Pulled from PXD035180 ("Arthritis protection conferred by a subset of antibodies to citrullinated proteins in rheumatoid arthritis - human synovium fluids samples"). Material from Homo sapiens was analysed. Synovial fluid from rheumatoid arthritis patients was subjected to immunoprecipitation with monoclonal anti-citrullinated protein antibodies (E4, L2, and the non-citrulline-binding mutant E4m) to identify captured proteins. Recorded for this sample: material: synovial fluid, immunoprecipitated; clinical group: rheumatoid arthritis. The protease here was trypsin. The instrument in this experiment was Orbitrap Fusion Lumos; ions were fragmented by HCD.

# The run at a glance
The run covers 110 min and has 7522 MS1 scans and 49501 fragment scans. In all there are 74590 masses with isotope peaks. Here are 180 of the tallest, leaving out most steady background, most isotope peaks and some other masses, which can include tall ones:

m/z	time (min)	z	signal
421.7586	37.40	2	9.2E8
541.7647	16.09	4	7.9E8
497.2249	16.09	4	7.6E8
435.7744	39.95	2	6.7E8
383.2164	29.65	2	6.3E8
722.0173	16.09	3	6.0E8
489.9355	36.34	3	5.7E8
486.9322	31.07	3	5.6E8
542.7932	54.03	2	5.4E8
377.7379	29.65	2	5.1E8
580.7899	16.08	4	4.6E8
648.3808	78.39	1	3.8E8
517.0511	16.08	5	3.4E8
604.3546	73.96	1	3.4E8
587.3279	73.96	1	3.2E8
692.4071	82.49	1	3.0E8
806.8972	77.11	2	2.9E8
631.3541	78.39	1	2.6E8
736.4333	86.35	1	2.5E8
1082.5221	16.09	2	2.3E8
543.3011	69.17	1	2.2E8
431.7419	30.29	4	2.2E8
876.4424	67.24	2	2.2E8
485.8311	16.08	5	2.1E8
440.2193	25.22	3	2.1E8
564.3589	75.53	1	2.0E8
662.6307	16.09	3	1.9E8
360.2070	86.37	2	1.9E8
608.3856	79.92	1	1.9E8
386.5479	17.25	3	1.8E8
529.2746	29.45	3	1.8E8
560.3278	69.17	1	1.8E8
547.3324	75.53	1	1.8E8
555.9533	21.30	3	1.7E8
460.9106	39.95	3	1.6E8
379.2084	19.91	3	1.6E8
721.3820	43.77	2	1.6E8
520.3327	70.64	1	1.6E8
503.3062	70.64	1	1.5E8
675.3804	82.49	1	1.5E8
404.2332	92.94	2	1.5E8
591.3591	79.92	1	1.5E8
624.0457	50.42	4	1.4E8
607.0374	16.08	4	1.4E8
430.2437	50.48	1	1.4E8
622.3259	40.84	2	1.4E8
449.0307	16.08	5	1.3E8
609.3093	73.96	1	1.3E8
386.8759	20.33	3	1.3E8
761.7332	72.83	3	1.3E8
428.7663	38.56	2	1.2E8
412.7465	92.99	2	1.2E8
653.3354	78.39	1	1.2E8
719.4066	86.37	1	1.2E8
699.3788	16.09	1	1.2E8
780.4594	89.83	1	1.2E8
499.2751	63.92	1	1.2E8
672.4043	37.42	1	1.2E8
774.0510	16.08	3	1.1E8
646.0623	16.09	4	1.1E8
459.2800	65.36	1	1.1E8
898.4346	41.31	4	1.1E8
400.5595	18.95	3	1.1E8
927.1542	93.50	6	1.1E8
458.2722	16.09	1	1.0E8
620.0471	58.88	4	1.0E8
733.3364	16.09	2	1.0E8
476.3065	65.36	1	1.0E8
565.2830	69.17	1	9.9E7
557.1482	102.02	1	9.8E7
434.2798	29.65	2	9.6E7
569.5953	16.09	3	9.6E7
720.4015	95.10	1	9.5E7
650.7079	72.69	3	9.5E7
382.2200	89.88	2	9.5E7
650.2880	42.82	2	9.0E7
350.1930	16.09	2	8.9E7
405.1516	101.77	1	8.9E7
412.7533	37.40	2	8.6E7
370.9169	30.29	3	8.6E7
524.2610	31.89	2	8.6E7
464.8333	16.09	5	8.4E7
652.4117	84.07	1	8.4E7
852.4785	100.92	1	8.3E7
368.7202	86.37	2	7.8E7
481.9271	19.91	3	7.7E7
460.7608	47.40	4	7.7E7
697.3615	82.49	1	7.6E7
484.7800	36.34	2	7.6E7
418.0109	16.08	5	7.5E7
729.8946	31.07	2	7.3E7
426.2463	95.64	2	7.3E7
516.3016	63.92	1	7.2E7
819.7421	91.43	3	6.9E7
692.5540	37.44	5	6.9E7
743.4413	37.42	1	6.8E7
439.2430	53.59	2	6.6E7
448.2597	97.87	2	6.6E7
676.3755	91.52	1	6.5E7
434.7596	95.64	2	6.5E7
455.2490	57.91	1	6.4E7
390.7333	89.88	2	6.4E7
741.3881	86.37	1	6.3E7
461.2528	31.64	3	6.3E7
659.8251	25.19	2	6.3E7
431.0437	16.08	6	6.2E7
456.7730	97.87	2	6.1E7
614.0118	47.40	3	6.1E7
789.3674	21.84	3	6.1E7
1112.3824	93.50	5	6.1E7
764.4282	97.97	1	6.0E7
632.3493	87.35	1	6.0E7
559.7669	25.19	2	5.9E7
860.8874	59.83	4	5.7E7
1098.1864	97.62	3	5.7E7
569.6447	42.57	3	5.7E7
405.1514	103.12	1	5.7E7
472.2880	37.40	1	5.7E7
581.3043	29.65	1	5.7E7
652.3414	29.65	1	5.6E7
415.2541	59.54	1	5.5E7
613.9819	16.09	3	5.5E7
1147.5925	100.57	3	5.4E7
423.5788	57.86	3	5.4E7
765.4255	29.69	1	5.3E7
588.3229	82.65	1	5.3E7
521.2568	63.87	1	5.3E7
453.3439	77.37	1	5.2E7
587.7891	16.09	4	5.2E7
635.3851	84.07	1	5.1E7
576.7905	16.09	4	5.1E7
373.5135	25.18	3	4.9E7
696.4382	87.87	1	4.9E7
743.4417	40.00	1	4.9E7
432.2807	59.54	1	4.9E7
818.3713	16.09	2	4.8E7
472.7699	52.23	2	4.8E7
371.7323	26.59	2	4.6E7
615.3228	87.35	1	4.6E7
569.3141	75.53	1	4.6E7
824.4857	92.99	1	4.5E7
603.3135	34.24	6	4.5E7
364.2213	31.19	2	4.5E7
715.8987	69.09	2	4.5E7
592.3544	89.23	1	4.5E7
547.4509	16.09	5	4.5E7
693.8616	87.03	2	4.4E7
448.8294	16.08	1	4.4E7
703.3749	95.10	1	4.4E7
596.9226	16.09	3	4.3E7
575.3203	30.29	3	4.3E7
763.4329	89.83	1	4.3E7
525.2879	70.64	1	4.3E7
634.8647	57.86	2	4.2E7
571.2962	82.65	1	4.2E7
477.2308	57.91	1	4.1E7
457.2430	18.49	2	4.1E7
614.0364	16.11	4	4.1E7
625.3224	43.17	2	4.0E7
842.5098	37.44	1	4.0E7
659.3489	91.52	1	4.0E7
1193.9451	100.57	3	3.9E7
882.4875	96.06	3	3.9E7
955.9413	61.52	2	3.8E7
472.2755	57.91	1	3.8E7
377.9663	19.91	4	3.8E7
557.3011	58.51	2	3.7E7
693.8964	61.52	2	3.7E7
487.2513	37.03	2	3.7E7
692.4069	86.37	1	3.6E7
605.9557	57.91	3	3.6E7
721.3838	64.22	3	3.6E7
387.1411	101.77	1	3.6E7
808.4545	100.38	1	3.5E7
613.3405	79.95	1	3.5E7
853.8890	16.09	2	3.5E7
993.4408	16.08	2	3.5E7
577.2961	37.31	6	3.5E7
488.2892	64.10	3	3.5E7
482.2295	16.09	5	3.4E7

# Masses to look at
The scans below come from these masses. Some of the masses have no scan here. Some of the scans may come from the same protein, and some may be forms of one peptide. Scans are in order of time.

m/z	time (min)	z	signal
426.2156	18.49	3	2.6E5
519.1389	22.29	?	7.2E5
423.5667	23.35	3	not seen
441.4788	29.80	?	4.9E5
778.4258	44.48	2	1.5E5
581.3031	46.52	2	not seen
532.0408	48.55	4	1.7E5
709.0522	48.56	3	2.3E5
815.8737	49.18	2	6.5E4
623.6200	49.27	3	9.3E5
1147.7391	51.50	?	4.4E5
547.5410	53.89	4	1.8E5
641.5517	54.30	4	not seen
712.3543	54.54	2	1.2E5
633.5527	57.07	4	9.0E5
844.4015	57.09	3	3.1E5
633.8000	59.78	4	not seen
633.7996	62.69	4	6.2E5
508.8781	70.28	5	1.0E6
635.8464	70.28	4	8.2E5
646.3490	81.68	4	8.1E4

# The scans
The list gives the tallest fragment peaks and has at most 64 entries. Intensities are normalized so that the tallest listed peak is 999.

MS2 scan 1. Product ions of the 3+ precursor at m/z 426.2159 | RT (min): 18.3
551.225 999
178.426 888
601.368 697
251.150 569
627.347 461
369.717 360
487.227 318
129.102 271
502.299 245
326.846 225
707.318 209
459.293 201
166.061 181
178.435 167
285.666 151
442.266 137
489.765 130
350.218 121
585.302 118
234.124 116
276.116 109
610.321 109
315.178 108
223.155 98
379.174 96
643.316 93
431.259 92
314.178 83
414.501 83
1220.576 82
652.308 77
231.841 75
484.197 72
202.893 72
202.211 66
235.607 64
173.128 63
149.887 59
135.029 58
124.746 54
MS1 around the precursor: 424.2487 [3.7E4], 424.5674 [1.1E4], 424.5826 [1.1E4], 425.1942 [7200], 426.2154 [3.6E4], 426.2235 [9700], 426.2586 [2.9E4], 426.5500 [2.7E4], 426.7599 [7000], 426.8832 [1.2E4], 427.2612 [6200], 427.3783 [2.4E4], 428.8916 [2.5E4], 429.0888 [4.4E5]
Proposed peptide: KEALQGVGDM[+15.9949]GR
Confidence: 0.80
From: Serum amyloid A-4 protein (SAA4, P35542), if the peptide is right
Peak identities:
mz,ion
276.116,y5++
285.666,b5++
314.178,b6++
315.178,y3-CH4SO+
379.174,y3+
442.266,b4+
487.227,y5-CH4SO+
551.225,y5+
610.321,b6-NH3+
627.347,b6+
643.316,y7-CH4SO+
707.318,y7+

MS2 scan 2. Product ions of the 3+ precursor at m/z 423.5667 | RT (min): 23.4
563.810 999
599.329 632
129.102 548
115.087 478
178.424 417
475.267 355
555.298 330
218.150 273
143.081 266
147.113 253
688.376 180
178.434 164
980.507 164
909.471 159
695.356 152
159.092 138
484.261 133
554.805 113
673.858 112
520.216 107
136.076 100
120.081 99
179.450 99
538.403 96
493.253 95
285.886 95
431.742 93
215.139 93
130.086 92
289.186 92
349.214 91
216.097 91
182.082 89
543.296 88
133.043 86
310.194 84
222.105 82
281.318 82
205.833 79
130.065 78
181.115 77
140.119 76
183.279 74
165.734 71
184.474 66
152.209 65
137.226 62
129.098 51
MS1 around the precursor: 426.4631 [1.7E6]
Proposed peptide: AAQRGPGGVWAAK
Confidence: 0.99
From: Serum amyloid A-4 protein (SAA4, P35542)
Peak identities:
mz,ion
115.087,a2+
129.102,y1-H2O+
130.086,y1-NH3+
143.081,b2+
147.113,y1+
159.092,immonium W
218.150,y2+
289.186,y3+
475.267,y4+
484.261,b5+
555.298,y11-NH3++
563.810,y11++
599.329,y12++
688.376,y7+
695.356,b8+
980.507,b10+

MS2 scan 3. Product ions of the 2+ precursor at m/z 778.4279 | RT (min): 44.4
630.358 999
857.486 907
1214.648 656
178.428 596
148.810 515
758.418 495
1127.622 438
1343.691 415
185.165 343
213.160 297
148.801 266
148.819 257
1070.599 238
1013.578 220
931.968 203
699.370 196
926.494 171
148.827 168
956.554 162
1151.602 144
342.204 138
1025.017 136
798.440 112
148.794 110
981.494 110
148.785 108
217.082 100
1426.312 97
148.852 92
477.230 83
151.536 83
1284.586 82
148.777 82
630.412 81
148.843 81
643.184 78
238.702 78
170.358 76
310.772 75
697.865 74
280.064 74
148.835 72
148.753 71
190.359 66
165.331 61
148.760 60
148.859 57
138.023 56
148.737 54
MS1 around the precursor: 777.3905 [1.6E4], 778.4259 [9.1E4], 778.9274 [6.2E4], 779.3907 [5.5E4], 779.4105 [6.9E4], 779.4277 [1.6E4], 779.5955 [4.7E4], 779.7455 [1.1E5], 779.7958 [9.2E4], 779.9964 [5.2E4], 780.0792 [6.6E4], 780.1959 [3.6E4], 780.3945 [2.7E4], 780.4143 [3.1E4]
Proposed peptide: no peptide assigned

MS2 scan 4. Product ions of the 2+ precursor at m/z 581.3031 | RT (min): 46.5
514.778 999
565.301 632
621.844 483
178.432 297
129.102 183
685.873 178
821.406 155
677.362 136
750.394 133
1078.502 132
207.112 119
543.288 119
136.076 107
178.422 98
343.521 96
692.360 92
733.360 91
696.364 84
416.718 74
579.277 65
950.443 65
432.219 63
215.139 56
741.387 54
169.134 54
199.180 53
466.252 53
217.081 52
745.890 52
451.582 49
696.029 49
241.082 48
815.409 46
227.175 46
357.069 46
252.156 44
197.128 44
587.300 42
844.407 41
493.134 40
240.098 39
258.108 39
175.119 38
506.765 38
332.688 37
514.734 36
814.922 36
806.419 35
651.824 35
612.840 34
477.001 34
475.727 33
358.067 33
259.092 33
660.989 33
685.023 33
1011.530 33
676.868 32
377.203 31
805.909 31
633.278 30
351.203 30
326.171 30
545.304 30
Proposed peptide: no confident match
Several fragments fit a peptide of similar m/z: AYKSELEEQLTPVAEETRAR (4+), giving y1+ 175.119, b5+ 579.277, b6+ 692.360, b7+ 821.406, b8+ 950.443, b9+ 1078.502

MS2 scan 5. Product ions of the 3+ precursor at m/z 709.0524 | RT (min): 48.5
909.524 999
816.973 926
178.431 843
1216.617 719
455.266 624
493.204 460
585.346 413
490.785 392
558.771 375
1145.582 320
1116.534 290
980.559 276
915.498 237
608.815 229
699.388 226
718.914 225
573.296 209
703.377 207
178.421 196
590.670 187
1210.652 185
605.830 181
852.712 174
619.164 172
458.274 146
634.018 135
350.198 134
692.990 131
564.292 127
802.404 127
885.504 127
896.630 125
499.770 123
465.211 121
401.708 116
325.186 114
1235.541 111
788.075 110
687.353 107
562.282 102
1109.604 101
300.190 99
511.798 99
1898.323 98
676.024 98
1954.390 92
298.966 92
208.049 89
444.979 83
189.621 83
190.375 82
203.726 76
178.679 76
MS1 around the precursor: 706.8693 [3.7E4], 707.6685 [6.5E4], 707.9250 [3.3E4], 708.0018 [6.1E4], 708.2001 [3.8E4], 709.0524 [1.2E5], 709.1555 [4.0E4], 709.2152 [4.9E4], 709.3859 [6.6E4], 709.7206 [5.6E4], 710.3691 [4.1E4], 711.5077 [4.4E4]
Proposed peptide: PEEHPVLLTEAPLNPKANR
Confidence: 0.99
From: Actin, cytoplasmic 1 (ACTB, P60709) (or a close relative)
Peak identities:
mz,ion
325.186,int. PLN
350.198,y6++
401.708,b7++
455.266,y8++
465.211,a4+
490.785,y9++
493.204,b4+
499.770,b9-H2O++
564.292,b10-H2O++
573.296,b10++
585.346,y5+
590.670,y16+++
605.830,y11++
608.815,b11++
699.388,y6+
703.377,precursor-NH3+++
718.914,y13++
802.404,b7+
816.973,y15++
885.504,y16++
909.524,y8+
915.498,b8+
980.559,y9+
1109.604,y10+
1145.582,b10+
1210.652,y11+
1216.617,b11+

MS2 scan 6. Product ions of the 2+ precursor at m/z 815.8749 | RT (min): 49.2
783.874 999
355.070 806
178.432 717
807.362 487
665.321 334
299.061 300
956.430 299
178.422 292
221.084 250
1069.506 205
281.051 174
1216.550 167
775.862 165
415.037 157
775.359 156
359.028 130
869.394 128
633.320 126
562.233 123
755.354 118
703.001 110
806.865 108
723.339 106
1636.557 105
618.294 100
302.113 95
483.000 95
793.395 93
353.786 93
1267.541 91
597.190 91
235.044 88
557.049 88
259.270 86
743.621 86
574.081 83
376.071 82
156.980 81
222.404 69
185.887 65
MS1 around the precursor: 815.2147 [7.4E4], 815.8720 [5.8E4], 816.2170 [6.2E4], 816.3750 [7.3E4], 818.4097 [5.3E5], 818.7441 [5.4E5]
Proposed peptide: WDIM[+15.9949]ISNHQNSNR
Confidence: 0.99
From: Serum amyloid A-4 protein (SAA4, P35542)
Peak identities:
mz,ion
302.113,b2+
562.233,b4+
618.294,y5+
633.320,y11-CH4SO++
665.321,y11++
755.354,y6+
783.874,precursor-CH4SO++
806.865,precursor-H2O++
807.362,precursor-NH3++
869.394,y7+
956.430,y8+
1069.506,y9+
1216.550,y10+

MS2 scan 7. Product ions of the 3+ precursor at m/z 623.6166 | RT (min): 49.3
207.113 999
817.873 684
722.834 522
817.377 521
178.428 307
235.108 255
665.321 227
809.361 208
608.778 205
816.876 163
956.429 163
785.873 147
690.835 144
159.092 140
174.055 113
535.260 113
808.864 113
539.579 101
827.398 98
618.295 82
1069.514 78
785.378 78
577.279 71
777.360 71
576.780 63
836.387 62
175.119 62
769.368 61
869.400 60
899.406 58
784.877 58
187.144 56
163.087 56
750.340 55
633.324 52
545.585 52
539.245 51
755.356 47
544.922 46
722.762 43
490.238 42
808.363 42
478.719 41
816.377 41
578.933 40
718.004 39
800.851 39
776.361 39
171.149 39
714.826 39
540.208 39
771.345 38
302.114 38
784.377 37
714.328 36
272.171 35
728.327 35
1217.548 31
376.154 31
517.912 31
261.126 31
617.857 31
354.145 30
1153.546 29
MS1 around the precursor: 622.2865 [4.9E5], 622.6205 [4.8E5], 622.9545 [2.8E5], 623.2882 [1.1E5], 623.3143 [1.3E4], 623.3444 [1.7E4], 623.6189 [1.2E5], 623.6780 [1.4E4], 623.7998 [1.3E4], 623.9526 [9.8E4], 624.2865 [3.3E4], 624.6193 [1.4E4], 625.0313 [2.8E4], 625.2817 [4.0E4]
Relative to scan 6, this peptide measures about 238.09 Da heavier. Recurring here: that scan's y5+, y6+, y7+, y8+, y9+ and y11++. Moved by the same mass: that scan's b2+ to 540.208 (b4+ here).
Proposed peptide: AYW[+3.9949]DIM[+15.9949]ISNHQNSNR
Confidence: 0.90
From: Serum amyloid A-4 protein (SAA4, P35542)
Peak identities:
mz,ion
159.092,immonium W
175.119,y1+
207.113,a2+
235.108,b2+
261.126,int. IM[+15.9949]
354.145,int. YW[+3.9949]
376.154,int. DIM[+15.9949]
478.719,y8++
490.238,y4+
535.260,y9++
540.208,b4+
545.585,y13+++
576.780,y10-CH4SO++
577.279,y10-CH4SO++ isotope
608.778,y10++
618.295,y5+
633.324,y11-CH4SO++
665.321,y11++
690.835,y12-CH4SO++
714.328,y12-NH3++
714.826,y12-NH3++ isotope
722.834,y12++
755.356,y6+
785.873,y13-CH4SO++
808.864,y13-H2O++
809.361,y13-NH3++
817.873,y13++
869.400,y7+
899.406,y14++
956.429,y8+
1069.514,y9+

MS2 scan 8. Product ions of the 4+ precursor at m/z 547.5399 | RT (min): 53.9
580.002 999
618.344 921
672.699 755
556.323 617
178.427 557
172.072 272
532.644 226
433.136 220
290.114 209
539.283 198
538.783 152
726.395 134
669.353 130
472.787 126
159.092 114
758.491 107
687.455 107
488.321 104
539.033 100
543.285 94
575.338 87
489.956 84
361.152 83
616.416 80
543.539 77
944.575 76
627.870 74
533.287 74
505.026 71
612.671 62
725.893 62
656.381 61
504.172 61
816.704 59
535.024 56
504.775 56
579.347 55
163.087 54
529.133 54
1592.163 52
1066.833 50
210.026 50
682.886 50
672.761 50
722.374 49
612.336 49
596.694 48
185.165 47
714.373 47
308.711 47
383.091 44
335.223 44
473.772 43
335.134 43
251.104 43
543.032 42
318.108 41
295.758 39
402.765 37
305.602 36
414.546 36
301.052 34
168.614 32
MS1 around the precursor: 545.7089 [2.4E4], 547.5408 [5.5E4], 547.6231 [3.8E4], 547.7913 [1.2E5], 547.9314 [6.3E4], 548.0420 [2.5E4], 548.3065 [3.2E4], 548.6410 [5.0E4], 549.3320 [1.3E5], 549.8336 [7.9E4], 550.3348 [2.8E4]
Proposed peptide: GNYDAAQRGPGGVWAAKLISR
Confidence: 0.99
From: Serum amyloid A-4 protein (SAA4, P35542)
Peak identities:
mz,ion
159.092,immonium W
172.072,b2+
308.711,y5++
318.108,b3-NH3+
335.134,b3+
335.223,y6-H2O++
433.136,b4-NH3+
472.787,y8++
488.321,y4+
489.956,y14+++
504.172,b5-NH3+
504.775,y19++++
505.026,y19++++ isotope
532.644,y15+++
533.287,y20++++
543.285,precursor-NH3++++
543.539,precursor-NH3++++ isotope
556.323,y16+++
579.347,y11++
580.002,y17+++
616.416,y5+
618.344,y18+++
627.870,y12++
656.381,y13++
672.699,y19+++
687.455,y6+
758.491,y7+
944.575,y8+

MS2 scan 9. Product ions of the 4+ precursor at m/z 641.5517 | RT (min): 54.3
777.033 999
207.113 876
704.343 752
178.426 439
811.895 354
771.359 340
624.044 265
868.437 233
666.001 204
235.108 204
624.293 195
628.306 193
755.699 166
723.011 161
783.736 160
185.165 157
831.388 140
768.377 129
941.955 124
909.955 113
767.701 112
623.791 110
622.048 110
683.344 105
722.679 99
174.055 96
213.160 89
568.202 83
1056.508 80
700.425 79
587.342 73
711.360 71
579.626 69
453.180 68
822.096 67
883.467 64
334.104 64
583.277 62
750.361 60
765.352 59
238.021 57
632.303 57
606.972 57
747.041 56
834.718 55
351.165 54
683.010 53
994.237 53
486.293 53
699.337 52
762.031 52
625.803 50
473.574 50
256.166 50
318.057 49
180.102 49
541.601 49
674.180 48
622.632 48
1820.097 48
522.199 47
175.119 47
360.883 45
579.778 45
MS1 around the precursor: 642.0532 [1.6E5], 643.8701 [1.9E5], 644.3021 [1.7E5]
Relative to scan 7, this peptide measures about 694.35 Da heavier. Shared peaks include scan 7's b2+ and y1+. Moved by the same mass, divided by the ion's charge: that scan's y13+++ to 777.033 (y18+++ here).
Proposed peptide: AYW[+31.9898]DIM[+15.9949]ISNHQNSNRYLYAR
Confidence: 0.90
From: Serum amyloid A-4 protein (SAA4, P35542)
Peak identities:
mz,ion
175.119,y1+
207.113,a2+
235.108,b2+
334.104,int. W[+31.9898]D
453.180,b3+
541.601,y13+++
568.202,b4+
623.791,y19++++
624.044,y19++++ isotope
624.293,y19++++ 2nd isotope
628.306,y15+++
666.001,y16+++
704.343,y17+++
711.360,y11++
768.377,y12++
777.033,y18+++
811.895,y13++
831.388,y19+++
868.437,y14++
909.955,y15-CH4SO++
941.955,y15++

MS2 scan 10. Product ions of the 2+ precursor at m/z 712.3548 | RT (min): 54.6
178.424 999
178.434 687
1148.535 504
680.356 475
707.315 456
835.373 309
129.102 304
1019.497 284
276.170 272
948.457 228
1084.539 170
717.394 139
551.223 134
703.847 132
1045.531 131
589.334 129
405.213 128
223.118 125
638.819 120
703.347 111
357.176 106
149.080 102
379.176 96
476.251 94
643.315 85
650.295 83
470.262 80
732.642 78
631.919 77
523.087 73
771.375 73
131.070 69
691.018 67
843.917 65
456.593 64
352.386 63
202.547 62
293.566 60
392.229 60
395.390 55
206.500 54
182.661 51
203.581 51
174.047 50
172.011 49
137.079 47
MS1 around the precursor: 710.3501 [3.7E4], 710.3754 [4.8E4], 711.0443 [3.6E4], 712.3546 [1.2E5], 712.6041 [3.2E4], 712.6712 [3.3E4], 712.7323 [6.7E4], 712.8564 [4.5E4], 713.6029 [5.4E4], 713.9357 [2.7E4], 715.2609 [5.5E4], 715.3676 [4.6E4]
Proposed peptide: FKEALQGVGDM[+15.9949]GR
Confidence: 0.99
From: Serum amyloid A-4 protein (SAA4, P35542)
Peak identities:
mz,ion
276.170,b2+
379.176,y3+
405.213,b3+
476.251,b4+
551.223,y5+
589.334,b5+
638.819,y12++
643.315,y7-CH4SO+
650.295,y6+
680.356,precursor-CH4SO++
703.347,precursor-H2O++
703.847,precursor-NH3++
707.315,y7+
717.394,b6+
771.375,y8-CH4SO+
835.373,y8+
948.457,y9+
1019.497,y10+
1045.531,b10+
1084.539,y11-CH4SO+
1148.535,y11+

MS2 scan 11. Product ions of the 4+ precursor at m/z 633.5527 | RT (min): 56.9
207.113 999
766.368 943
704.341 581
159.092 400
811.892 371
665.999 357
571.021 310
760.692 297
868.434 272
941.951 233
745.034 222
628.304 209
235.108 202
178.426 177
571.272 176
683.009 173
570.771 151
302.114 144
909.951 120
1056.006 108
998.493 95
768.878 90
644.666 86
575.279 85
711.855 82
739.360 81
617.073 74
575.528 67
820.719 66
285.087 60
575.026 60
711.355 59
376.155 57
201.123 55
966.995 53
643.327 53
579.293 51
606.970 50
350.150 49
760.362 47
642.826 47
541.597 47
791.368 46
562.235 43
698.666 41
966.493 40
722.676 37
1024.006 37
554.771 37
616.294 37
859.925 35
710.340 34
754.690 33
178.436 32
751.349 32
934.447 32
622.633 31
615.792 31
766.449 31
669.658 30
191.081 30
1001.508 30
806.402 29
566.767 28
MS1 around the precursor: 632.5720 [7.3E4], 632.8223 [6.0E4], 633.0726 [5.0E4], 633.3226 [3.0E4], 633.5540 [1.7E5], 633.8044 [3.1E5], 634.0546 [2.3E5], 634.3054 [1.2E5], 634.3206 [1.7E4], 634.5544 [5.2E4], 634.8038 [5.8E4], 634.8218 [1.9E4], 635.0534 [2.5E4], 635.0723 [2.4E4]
Relative to scan 9, this peptide measures about 32.00 Da lighter. Shared peaks include that scan's y11++, y13++, y13+++, y14++, y15++, y15+++, y16+++ and y17+++. Shifted by that mass, divided by the ion's charge: scan 9's y18+++ to 766.368, y19+++ to 820.719, y19++++ to 615.792.
Proposed peptide: AYWDIM[+15.9949]ISNHQNSNRYLYAR
Confidence: 0.90
From: Serum amyloid A-4 protein (SAA4, P35542)
Peak identities:
mz,ion
159.092,immonium W
201.123,int. IS
207.113,a2+
235.108,b2+
302.114,int. WD
350.150,int. YW
376.155,int. DIM[+15.9949]
541.597,y13+++
562.235,int. WDIM[+15.9949]
575.026,y18++++
575.279,y18++++ isotope
575.528,y18++++ 2nd isotope
579.293,y14+++
615.792,y19++++
628.304,y15+++
642.826,y10++
643.327,y10++ isotope
665.999,y16+++
704.341,y17+++
711.355,y11++
711.855,y11++ isotope
766.368,y18+++
811.892,y13++
820.719,y19+++
859.925,y14-NH3++
868.434,y14++
909.951,y15-CH4SO++
941.951,y15++
966.493,y16-CH4SO++
966.995,y16-CH4SO++ isotope
998.493,y16++
1024.006,y17-CH4SO++
1056.006,y17++

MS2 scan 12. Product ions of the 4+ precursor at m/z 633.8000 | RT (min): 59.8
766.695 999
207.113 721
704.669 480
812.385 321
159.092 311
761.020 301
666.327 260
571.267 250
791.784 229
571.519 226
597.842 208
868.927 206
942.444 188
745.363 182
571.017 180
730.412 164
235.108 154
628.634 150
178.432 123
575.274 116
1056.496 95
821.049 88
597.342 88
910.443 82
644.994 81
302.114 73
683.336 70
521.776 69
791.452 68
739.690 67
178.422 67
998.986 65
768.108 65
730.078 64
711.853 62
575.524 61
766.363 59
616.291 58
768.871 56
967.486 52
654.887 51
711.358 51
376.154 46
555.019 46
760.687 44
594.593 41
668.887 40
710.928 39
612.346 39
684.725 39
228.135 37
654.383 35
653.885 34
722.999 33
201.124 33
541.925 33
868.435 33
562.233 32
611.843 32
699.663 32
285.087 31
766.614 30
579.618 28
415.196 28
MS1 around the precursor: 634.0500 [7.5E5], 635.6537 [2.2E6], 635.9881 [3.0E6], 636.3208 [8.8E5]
Against scan 11, this peptide measures about 0.99 Da heavier. The peaks in common include that scan's b2+ and y11++. Moved by the same mass, divided by the ion's charge: that scan's y13++ to 812.385, y13+++ to 541.925, y14++ to 868.927, y14+++ to 579.618, y15++ to 942.444.
Proposed peptide: AYWDIM[+15.9949]ISN[+0.9840]HQNSNRYLYAR
Confidence: 0.55
Other candidates: AYWDIM[+15.9949]ISNHQN[+0.9840]SNRYLYAR [0.30]; AYWDIM[+15.9949]ISNHQ[+0.9840]NSNRYLYAR [0.10]
Positional isomers that this scan does not fully resolve.
From: Serum amyloid A-4 protein (SAA4, P35542)
Peak identities for the first candidate:
mz,ion
159.092,immonium W
201.124,int. IS
207.113,a2+
235.108,b2+
302.114,int. WD
376.154,int. DIM[+15.9949]
415.196,int. WDI
521.776,y8++
541.925,y13+++
562.233,int. WDIM[+15.9949]
575.274,y18++++
575.524,y18++++ isotope
579.618,y14+++
628.634,y15+++
666.327,y16+++
704.669,y17+++
711.358,y11++
711.853,y11++ isotope
766.695,y18+++
768.871,y12++
812.385,y13++
821.049,y19+++
868.927,y14++
910.443,y15-CH4SO++
942.444,y15++
998.986,y16++
1056.496,y17++

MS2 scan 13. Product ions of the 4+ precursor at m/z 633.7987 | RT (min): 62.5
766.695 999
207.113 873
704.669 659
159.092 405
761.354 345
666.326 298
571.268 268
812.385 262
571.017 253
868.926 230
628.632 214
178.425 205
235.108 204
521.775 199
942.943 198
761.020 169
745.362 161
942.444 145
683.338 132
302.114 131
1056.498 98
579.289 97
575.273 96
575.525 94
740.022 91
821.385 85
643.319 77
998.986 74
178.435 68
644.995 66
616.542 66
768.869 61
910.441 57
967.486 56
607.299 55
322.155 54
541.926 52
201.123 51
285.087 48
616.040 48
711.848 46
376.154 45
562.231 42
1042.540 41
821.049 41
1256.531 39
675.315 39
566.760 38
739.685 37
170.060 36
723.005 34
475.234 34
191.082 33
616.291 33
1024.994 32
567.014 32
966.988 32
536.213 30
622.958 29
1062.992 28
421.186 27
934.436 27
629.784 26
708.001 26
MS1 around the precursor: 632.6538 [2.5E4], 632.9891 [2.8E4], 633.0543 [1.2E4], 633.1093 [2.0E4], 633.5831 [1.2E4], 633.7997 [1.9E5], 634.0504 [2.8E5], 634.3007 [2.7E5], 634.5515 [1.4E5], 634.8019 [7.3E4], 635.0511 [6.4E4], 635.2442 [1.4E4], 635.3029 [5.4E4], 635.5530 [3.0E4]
Relative to scan 11, this peptide measures about 0.98 Da heavier. Recurring here: that scan's b2+. Moved by the same mass, divided by the ion's charge: scan 11's y10++ to 643.319, y11++ to 711.848, y13++ to 812.385, y13+++ to 541.926, y14++ to 868.926.
Proposed peptide: AYWDIM[+15.9949]ISNHQN[+0.9840]SNRYLYAR
Confidence: 0.98
From: Serum amyloid A-4 protein (SAA4, P35542)
Peak identities:
mz,ion
159.092,immonium W
201.123,int. IS
207.113,a2+
235.108,b2+
302.114,int. WD
376.154,int. DIM[+15.9949]
421.186,b3+
521.775,y8++
536.213,b4+
541.926,y13+++
562.231,int. WDIM[+15.9949]
575.273,y18++++
575.525,y18++++ isotope
579.289,y9++
616.040,y19++++
616.291,y19++++ isotope
616.542,y19++++ 2nd isotope
628.632,y15+++
643.319,y10++
666.326,y16+++
704.669,y17+++
711.848,y11++
766.695,y18+++
768.869,y12++
812.385,y13++
821.049,y19+++
821.385,y19+++ isotope
868.926,y14++
910.441,y15-CH4SO++
942.444,y15++
942.943,y15++ isotope
966.988,y16-CH4SO++
967.486,y16-CH4SO++ isotope
998.986,y16++
1042.540,y8+
1056.498,y17++

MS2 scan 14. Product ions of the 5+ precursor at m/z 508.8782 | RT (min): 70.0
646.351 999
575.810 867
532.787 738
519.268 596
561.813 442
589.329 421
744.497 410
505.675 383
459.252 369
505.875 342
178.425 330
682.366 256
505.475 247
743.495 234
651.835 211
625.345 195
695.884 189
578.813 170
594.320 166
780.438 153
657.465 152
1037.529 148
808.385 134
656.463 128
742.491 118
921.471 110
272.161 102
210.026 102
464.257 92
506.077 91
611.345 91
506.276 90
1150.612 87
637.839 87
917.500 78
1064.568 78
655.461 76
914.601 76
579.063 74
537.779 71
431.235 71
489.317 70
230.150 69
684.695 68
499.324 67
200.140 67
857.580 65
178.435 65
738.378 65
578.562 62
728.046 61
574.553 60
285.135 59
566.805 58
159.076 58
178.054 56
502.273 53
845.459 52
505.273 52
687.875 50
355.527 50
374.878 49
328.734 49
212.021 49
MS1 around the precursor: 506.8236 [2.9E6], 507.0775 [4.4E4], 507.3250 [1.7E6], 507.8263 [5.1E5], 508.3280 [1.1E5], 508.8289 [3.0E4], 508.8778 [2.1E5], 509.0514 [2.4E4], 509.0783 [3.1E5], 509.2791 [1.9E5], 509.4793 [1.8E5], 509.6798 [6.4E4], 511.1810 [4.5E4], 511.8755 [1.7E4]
Proposed peptide: TKLEEHLEGIVNIFHQYSVRK
Confidence: 0.99
From: Protein S100-A12 (S100A12, P80511)
Peak identities:
mz,ion
230.150,b2+
285.135,int. FH
355.527,y8+++
431.235,y10+++
459.252,y7++
464.257,y11+++
489.317,y4+
505.273,precursor-H2O^5
505.475,precursor-NH3^5
505.675,precursor-NH3^5 isotope
505.875,precursor-NH3^5 2nd isotope
506.077,precursor-NH3^5 3rd isotope
506.276,int. YSVR
519.268,b9++
532.787,y8++
566.805,b10-H2O++
575.810,b10++
589.329,y9++
625.345,b11++
637.839,y10-NH3++
646.351,y10++
682.366,b12++
684.695,b17+++
695.884,y11++
738.378,b6+
780.438,y6+
845.459,y14++
917.500,y7+
1037.529,b9+
1064.568,y8+
1150.612,b10+

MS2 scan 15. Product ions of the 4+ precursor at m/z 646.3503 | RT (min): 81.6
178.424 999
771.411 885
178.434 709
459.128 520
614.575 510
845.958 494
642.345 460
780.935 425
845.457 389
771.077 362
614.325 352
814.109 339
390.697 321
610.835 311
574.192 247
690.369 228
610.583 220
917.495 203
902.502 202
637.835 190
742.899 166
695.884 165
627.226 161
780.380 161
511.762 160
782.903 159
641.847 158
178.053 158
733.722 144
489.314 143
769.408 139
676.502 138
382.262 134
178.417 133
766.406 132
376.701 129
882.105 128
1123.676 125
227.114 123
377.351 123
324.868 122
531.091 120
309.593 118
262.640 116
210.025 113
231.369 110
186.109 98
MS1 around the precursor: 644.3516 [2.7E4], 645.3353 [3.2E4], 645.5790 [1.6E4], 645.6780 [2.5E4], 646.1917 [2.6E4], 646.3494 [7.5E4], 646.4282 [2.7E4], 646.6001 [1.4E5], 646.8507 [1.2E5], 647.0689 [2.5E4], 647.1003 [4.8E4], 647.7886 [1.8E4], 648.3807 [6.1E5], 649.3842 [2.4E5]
Against scan 14, the neutral mass is about 42.02 Da heavier. Recurring here: scan 14's y4+, y7+, y11++ and y14++.
Proposed peptide: [+42.0106]-TKLEEHLEGIVNIFHQYSVRK
Confidence: 0.80
Other candidates: TK[+42.0106]LEEHLEGIVNIFHQYSVRK [0.10]
Positional isomers that this scan does not fully resolve.
From: Protein S100-A12 (S100A12, P80511)
Peak identities for the first candidate:
mz,ion
390.697,b6++
489.314,y4+
511.762,b8++
610.583,y20++++
610.835,y20++++ isotope
637.835,b11-NH3++
641.847,precursor-H2O++++
690.369,y17+++
695.884,y11++
771.077,y19+++
771.411,y19+++ isotope
780.935,y13++
845.457,y14++
845.958,y14++ isotope
917.495,y7+

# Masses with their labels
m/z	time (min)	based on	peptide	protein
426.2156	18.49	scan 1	KEALQGVGDM[+15.9949]GR (uncertain)	SAA4, if the peptide is right
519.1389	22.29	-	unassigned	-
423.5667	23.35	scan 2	AAQRGPGGVWAAK	SAA4
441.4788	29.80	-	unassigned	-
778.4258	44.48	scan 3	unassigned	-
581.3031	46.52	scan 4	unassigned	-
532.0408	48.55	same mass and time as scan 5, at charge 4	PEEHPVLLTEAPLNPKANR	ACTB (or a close relative)
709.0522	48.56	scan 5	PEEHPVLLTEAPLNPKANR	ACTB (or a close relative)
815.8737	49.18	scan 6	WDIM[+15.9949]ISNHQNSNR	SAA4
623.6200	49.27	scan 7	AYW[+3.9949]DIM[+15.9949]ISNHQNSNR	SAA4
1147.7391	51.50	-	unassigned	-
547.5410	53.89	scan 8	GNYDAAQRGPGGVWAAKLISR	SAA4
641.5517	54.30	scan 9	AYW[+31.9898]DIM[+15.9949]ISNHQNSNRYLYAR	SAA4
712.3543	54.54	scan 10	FKEALQGVGDM[+15.9949]GR	SAA4
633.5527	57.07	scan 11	AYWDIM[+15.9949]ISNHQNSNRYLYAR	SAA4
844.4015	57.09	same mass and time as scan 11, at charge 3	AYWDIM[+15.9949]ISNHQNSNRYLYAR	SAA4
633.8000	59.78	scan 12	AYWDIM[+15.9949]ISN[+0.9840]HQNSNRYLYAR (site uncertain)	SAA4
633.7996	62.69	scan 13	AYWDIM[+15.9949]ISNHQN[+0.9840]SNRYLYAR	SAA4
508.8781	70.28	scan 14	TKLEEHLEGIVNIFHQYSVRK	S100A12
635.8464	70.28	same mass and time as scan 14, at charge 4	TKLEEHLEGIVNIFHQYSVRK	S100A12
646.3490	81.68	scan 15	[+42.0106]-TKLEEHLEGIVNIFHQYSVRK (site uncertain)	S100A12

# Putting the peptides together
- Scans 2, 6, 7, 8, 9, 10, 11, 12 and 13: 6 peptides of Serum amyloid A-4 protein (SAA4, P35542). These scans cover residues 25-78 of its 130 residues. Scan 1 may belong here too.